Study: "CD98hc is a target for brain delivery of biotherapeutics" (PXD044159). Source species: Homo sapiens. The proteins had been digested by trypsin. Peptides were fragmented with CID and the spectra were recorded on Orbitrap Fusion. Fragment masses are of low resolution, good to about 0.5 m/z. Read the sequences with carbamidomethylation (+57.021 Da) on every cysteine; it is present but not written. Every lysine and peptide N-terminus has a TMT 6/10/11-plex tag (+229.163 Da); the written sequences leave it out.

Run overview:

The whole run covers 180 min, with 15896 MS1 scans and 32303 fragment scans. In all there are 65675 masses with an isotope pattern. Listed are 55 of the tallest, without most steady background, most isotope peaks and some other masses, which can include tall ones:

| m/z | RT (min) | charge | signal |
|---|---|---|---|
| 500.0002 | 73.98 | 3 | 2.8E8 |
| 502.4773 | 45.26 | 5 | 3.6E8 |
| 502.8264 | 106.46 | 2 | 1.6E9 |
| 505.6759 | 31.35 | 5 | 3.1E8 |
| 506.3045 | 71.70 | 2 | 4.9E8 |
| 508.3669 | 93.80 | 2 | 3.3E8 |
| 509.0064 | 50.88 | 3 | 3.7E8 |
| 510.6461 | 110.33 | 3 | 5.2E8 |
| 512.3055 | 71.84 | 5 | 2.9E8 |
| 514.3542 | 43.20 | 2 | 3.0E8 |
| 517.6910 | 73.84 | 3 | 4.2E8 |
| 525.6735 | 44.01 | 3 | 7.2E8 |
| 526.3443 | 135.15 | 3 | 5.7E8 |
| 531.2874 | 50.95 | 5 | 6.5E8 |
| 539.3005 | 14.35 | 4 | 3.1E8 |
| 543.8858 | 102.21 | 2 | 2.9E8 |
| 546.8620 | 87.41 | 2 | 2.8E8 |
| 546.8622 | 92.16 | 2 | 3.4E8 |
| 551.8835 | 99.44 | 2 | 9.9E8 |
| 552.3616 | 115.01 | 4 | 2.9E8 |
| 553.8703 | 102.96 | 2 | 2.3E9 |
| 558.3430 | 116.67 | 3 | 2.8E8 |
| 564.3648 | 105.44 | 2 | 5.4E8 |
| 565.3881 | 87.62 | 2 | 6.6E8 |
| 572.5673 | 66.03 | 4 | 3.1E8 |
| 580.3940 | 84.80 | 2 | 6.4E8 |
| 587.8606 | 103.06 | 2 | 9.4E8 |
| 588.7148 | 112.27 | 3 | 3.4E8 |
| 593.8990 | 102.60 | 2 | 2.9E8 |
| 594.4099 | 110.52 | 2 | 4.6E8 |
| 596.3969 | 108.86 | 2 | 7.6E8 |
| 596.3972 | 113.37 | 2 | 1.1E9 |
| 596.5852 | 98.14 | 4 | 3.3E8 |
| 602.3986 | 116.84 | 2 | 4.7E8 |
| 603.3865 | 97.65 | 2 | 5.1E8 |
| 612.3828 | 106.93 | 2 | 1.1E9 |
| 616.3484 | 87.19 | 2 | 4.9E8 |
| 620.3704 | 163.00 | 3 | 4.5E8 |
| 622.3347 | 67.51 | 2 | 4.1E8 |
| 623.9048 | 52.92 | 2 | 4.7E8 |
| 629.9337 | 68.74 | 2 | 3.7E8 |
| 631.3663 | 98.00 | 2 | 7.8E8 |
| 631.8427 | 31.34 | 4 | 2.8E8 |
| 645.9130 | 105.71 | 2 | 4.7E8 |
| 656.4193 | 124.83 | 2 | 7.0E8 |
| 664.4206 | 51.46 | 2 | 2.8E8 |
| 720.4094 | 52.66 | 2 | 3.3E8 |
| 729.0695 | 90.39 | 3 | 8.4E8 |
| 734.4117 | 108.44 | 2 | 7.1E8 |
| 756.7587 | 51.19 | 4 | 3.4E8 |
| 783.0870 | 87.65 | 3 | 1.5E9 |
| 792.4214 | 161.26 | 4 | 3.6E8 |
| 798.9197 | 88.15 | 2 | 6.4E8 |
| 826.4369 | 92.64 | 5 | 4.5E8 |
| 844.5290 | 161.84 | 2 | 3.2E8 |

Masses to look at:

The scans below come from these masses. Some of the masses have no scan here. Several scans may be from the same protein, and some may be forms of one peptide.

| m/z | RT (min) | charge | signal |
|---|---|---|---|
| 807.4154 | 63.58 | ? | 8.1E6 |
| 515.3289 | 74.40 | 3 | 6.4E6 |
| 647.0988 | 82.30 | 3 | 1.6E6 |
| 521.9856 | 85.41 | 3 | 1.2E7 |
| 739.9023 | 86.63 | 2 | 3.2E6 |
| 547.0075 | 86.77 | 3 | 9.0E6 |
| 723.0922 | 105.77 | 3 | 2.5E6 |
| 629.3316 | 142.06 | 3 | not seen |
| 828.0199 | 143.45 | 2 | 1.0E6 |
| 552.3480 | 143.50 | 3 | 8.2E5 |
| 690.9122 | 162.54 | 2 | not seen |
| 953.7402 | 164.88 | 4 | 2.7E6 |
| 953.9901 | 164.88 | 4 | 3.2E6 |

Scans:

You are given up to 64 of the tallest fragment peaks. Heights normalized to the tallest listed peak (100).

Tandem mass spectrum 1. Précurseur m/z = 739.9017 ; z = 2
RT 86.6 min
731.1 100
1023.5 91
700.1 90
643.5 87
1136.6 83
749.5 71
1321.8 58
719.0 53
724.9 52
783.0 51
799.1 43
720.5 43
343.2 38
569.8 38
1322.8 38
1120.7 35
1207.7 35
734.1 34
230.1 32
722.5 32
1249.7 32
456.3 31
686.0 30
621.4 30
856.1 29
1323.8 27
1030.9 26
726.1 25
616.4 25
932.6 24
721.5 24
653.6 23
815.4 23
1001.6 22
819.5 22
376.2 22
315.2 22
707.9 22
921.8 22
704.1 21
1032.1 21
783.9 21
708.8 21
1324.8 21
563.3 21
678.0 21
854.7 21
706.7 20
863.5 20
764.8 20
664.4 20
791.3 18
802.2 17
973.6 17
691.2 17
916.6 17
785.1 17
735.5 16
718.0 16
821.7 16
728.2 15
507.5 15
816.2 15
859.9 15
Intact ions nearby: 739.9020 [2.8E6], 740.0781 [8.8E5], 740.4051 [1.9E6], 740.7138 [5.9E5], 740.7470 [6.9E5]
Ions assigned: 563.3 is y5+, 664.4 is y6+, 735.5 is y7+, 863.5 is y8+, 1023.5 is y9+, 1136.6 is y10+, 343.2 is b1+, 456.3 is b2+, 616.4 is b3+, 815.4 is b5+, 916.6 is b6+, 973.6 is b7+, 1120.7 is b8+, 1207.7 is b9+, 315.2 is a1+, 731.1 is precursor-H2O++
Assignment: LICQATGFSPR (0.99)
Source protein: Immunoglobulin heavy constant mu (IGHM, P01871) (or a close relative)

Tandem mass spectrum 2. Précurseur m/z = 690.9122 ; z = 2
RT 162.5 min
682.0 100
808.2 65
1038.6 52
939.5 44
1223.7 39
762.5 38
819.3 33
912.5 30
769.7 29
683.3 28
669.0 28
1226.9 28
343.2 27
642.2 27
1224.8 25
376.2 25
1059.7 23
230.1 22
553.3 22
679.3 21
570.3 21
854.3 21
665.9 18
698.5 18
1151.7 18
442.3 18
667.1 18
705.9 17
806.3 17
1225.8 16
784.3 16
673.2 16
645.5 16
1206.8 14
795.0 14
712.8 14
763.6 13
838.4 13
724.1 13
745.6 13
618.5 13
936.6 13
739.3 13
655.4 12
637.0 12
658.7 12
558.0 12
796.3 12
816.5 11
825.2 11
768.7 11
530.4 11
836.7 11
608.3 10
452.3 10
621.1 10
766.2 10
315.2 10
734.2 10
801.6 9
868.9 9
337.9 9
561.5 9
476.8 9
Ions assigned: 698.5 is y5+, 939.5 is y7+, 1038.6 is y8+, 343.2 is b1+, 442.3 is b2+, 570.3 is b3+, 683.3 is b4+, 912.5 is b6+, 1059.7 is b7+, 1206.8 is b8+, 452.3 is y3-NH3+, 553.3 is b3-NH3+, 315.2 is a1+, 682.0 is precursor-H2O++
Assignment: LVQITQFFR (0.99)
Source protein: Cytosolic endo-beta-N-acetylglucosaminidase (ENGASE, Q8NFI3)

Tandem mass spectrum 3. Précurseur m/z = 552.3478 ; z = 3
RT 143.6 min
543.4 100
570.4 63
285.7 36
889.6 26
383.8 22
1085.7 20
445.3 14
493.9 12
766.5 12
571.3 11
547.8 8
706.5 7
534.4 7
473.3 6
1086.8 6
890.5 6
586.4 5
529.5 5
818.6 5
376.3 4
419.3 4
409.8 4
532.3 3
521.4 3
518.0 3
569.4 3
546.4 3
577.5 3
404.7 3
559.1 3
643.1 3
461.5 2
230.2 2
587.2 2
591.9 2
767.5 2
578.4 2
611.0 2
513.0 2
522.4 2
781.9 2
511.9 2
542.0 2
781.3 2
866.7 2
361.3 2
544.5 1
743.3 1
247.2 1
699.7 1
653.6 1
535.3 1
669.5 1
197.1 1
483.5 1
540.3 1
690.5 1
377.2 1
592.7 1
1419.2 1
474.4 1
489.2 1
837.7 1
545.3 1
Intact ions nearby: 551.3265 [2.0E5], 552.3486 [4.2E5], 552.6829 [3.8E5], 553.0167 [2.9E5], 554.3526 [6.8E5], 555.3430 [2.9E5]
Ions assigned: 376.3 is y1+, 473.3 is y2+, 570.4 is y3+, 285.7 is y3++, 669.5 is y4+, 766.5 is y5+, 383.8 is y5++, 419.3 is y6++, 690.5 is b4+, 818.6 is b5+, 409.8 is b5++, 889.6 is b6+, 445.3 is b6++, 493.9 is b7++, 1085.7 is b8+, 543.4 is b8++, 591.9 is b9++, 534.4 is b8-H2O++, 546.4 is precursor-H2O+++, 377.2 is y1+ 13C, 474.4 is y2+ 13C, 571.3 is y3+ 13C, 767.5 is y5+ 13C, 890.5 is b6+ 13C, 1086.8 is b8+ 13C
Assignment: LFSLQAPVPPK (0.99)
Source protein: Cytosolic endo-beta-N-acetylglucosaminidase (ENGASE, Q8NFI3)

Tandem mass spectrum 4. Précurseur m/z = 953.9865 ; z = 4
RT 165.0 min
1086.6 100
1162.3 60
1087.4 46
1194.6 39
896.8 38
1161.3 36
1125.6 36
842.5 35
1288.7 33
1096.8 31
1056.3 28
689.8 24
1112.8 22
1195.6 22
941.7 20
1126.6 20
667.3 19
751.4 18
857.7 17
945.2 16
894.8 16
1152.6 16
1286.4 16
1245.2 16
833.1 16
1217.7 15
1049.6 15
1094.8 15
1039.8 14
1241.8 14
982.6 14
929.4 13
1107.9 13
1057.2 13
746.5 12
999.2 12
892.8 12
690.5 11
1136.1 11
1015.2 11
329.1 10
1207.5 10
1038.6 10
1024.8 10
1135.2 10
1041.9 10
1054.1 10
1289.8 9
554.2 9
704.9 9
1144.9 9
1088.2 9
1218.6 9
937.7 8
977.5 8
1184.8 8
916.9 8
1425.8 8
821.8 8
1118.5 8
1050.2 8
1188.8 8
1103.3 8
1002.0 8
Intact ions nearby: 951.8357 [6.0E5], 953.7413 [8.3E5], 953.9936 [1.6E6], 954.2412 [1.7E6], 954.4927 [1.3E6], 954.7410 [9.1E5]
Ions assigned: 751.4 is y7+, 937.7 is y9+, 1038.6 is y10+, 1125.6 is y11+, 1288.7 is y12+, 1425.8 is y13+, 1096.8 is y19++, 1161.3 is y20++, 1217.7 is y21++, 1286.4 is y22++, 1162.3 is y31+++, 329.1 is b1+, 554.2 is b3+, 667.3 is b4+, 1241.8 is b10+, 689.8 is b11++, 1056.3 is b17++, 1112.8 is b18++, 1194.6 is b19++, 842.5 is b20+++, 896.8 is b21+++, 746.5 is b5-H2O+ or b12++, 1126.6 is y11+ 13C, 1289.8 is y12+ 13C
Assignment: VPQIPFGSSVHIEPYTELYHYSTSVITSSSTR as its M+1 isotope (0.70)
Source protein: Nidogen-1 (NID1, P14543), if the peptide is right

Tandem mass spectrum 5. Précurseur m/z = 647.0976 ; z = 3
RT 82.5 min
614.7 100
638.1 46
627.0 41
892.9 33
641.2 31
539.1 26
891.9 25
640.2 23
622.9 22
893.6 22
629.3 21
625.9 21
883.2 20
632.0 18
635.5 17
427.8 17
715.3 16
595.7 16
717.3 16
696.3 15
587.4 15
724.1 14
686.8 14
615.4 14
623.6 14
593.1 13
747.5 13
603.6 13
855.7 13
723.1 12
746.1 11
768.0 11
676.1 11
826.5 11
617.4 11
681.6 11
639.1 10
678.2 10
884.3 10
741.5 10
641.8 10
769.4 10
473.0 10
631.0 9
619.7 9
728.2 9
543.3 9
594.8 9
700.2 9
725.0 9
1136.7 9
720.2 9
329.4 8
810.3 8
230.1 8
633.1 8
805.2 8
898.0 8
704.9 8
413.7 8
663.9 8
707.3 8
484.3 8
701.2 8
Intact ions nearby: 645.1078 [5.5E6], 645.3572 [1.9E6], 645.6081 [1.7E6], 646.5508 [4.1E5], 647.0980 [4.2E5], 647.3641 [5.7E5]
Ions assigned: 484.3 is y4+, 543.3 is y7++, 627.0 is y9++, 587.4 is b1+, 427.8 is b4++, 883.2 is b10++, 826.5 is b9++ or a4+, 641.2 is precursor-H2O+++
Assignment: KVPAPFKPVIR (0.90)
Source protein: Ribosomal protein S6 kinase alpha-5 (RPS6KA5, O75582)

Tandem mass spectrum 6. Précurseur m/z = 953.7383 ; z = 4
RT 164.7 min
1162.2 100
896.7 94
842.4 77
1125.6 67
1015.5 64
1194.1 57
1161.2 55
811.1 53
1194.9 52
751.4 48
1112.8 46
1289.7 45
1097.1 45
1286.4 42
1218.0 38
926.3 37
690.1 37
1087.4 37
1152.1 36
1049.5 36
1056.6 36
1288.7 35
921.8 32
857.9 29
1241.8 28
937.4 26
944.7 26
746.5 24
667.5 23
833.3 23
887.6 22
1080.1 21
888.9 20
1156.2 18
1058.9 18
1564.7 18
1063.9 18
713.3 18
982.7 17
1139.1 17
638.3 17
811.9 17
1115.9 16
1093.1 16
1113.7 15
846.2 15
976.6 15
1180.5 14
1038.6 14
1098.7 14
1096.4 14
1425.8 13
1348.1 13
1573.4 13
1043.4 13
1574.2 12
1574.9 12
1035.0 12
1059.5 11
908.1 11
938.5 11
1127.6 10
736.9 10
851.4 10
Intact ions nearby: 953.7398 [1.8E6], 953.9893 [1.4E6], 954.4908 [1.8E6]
Ions assigned: 638.3 is y6+, 751.4 is y7+, 937.4 is y9+, 1038.6 is y10+, 1125.6 is y11+, 1288.7 is y12+, 1425.8 is y13+, 851.4 is y15++, 1096.4 is y19++, 1161.2 is y20++, 1218.0 is y21++, 1286.4 is y22++, 857.9 is y22+++, 1573.4 is y28++, 1049.5 is y28+++, 1162.2 is y31+++, 667.5 is b4+, 1241.8 is b10+, 690.1 is b11++, 811.1 is b13++, 1112.8 is b18++, 1194.1 is b19++, 842.4 is b20+++, 896.7 is b21+++, 746.5 is b5-H2O+ or b12++, 938.5 is y9+ 13C
Assignment: VPQIPFGSSVHIEPYTELYHYSTSVITSSSTR (0.90)
Source protein: Nidogen-1 (NID1, P14543)

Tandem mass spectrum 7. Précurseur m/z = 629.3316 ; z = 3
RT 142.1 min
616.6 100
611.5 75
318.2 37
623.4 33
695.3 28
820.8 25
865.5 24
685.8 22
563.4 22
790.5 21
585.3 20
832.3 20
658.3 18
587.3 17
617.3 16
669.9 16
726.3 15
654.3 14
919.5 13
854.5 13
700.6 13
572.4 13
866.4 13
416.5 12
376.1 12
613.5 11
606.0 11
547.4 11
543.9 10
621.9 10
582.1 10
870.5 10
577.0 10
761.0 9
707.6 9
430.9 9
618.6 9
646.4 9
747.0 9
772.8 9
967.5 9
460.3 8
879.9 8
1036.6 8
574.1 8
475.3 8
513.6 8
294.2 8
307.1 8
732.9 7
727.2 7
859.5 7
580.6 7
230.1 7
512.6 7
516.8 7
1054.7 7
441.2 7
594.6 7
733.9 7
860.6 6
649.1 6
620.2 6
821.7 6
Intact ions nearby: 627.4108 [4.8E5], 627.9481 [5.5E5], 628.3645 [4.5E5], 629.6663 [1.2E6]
Ions assigned: none
Assignment: no confident match

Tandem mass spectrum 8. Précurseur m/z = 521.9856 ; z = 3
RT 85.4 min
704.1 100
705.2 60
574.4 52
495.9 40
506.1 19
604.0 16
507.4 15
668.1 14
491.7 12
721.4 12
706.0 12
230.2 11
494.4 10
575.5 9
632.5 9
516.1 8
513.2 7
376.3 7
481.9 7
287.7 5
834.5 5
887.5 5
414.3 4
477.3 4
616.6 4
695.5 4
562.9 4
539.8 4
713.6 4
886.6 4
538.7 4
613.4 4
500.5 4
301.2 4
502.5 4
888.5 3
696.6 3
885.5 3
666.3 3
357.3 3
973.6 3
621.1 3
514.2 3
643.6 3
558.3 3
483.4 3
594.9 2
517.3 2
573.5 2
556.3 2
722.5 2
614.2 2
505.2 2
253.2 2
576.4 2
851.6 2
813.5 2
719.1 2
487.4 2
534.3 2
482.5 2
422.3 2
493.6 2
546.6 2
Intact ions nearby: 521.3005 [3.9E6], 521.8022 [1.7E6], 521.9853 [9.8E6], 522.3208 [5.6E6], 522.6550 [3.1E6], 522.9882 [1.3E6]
Ions assigned: 376.3 is y1+, 477.3 is y2+, 574.4 is y3+, 632.5 is y8++, 301.2 is b1+, 414.3 is b2+, 721.4 is b4+, 834.5 is b5+, 594.9 is b8++, 495.9 is y6++ or b6++, 516.1 is precursor-H2O+++, 575.5 is y3+ 13C, 722.5 is b4+ 13C
Assignment: AICFLRPTK (0.99)
Source protein: Vacuolar protein sorting-associated protein 45 (VPS45, Q9NRW7)

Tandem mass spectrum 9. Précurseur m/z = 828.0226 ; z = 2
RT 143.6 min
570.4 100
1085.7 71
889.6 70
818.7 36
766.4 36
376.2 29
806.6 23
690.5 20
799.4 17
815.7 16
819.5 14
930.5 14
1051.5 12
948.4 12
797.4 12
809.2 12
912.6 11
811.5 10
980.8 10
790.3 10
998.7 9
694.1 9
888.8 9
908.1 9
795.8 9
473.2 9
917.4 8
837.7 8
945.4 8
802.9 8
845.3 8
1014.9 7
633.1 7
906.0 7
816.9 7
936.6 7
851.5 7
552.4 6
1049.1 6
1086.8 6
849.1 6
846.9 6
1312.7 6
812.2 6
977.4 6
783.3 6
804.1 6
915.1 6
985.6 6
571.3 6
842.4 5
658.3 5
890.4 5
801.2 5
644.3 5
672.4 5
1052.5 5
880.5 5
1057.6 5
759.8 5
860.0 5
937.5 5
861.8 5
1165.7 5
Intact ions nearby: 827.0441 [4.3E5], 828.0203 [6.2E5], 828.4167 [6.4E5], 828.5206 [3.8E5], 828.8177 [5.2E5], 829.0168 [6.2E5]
The same neutral mass as scan 3, in a different charge state and at about the same time. Shared peaks include scan 3's b4+, b6+, b8+, y1+, y2+, y3+ and y5+.
Ions assigned: 376.2 is y1+, 473.2 is y2+, 570.4 is y3+, 766.4 is y5+, 837.7 is y6+, 1312.7 is y10+, 690.5 is b4+, 889.6 is b6+, 1085.7 is b8+, 552.4 is y3-H2O+, 672.4 is b4-H2O+, 571.3 is y3+ 13C, 890.4 is b6+ 13C, 1086.8 is b8+ 13C
Assignment: LFSLQAPVPPK (0.99)
Source protein: Cytosolic endo-beta-N-acetylglucosaminidase (ENGASE, Q8NFI3)

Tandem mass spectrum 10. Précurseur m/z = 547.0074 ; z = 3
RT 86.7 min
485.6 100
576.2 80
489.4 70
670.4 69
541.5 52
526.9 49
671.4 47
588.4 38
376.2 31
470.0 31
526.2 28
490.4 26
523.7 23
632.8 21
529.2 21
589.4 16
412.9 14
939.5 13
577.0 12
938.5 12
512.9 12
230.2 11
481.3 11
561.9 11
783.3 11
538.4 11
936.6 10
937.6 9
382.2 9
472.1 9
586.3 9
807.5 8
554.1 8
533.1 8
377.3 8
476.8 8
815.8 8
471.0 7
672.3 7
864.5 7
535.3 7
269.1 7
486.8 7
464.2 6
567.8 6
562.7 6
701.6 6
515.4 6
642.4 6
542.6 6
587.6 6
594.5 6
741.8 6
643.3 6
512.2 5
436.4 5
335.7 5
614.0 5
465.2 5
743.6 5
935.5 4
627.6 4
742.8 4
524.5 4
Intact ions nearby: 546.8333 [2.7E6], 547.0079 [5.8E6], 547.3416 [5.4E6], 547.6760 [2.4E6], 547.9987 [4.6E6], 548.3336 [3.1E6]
Ions assigned: 376.2 is y1+, 489.4 is y2+, 588.4 is y3+, 701.6 is y4+, 485.6 is y7++, 554.1 is y8++, 670.4 is b4+, 335.7 is b4++, 412.9 is b6++, 938.5 is b7+, 470.0 is b7++, 526.2 is b8++, 576.2 is b9++, 632.8 is b10++, 642.4 is a4+, 490.4 is y2+ 13C, 589.4 is y3+ 13C
Assignment: FVGHPGNLVIK (0.99)
Source protein: Nidogen-1 (NID1, P14543)

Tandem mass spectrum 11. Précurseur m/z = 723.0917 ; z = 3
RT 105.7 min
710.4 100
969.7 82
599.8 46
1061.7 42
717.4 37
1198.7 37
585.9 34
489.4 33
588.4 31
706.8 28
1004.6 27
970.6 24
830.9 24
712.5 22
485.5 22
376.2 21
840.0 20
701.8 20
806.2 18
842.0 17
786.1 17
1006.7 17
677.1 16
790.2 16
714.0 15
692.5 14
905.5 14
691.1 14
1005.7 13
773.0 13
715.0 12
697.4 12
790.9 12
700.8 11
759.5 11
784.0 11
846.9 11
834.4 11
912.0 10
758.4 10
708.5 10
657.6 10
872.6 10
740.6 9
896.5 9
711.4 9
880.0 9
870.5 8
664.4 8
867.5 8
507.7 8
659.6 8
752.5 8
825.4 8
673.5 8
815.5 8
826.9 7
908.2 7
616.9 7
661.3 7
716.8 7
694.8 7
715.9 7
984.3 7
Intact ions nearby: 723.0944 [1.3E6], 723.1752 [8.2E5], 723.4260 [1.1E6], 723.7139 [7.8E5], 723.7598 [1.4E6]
Against scan 10, the neutral mass is about 528.25 Da heavier. The peaks in common include scan 10's y1+, y2+, y3+ and y7++. Shifted by that mass, divided by the ion's charge: that scan's b4+ to 1198.7 (b9+ here), b4++ to 599.8 (b9++ here), b6++ to 677.1 (b11++ here), b9++ to 840.0 (b14++ here).
Ions assigned: 376.2 is y1+, 489.4 is y2+, 588.4 is y3+, 815.5 is y5+, 872.6 is y6+, 969.7 is y7+, 485.5 is y7++, 758.4 is b5+, 1004.6 is b7+, 1061.7 is b8+, 1198.7 is b9+, 599.8 is b9++, 677.1 is b11++, 840.0 is b14++, 896.5 is b15++ or y15-H2O++, 905.5 is b6+ or y15++, 717.4 is precursor-H2O+++, 970.6 is y7+ 13C, 1005.7 is b7+ 13C
Assignment: QAEVTFVGHPGNLVIK (0.99)
Source protein: Nidogen-1 (NID1, P14543)

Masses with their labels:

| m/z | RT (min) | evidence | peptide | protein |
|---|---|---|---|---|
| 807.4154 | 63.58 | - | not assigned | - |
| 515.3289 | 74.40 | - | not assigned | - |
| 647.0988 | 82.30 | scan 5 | KVPAPFKPVIR | RPS6KA5 |
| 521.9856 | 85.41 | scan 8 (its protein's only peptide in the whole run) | AICFLRPTK | VPS45 (rests on one peptide) |
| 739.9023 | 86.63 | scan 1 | LICQATGFSPR | IGHM (or a close relative) |
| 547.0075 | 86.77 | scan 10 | FVGHPGNLVIK | NID1 |
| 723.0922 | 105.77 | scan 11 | QAEVTFVGHPGNLVIK | NID1 |
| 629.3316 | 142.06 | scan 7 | not assigned | - |
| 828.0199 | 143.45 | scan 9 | LFSLQAPVPPK | ENGASE |
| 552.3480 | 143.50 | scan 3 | LFSLQAPVPPK | ENGASE |
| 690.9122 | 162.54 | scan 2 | LVQITQFFR | ENGASE |
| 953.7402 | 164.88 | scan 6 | VPQIPFGSSVHIEPYTELYHYSTSVITSSSTR | NID1 |
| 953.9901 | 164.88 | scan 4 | VPQIPFGSSVHIEPYTELYHYSTSVITSSSTR as its M+1 isotope (uncertain) | NID1, if the peptide is right |

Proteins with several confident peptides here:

- Scans 2, 3 and 9: 2 peptides of Cytosolic endo-beta-N-acetylglucosaminidase (ENGASE, Q8NFI3). These scans cover residues 220-228 and 482-492 of its 743 residues.
- Scans 6, 10 and 11: 3 peptides of Nidogen-1 (NID1, P14543). These scans cover residues 519-534 and 556-587 of its 1247 residues. Scan 4 may belong here too.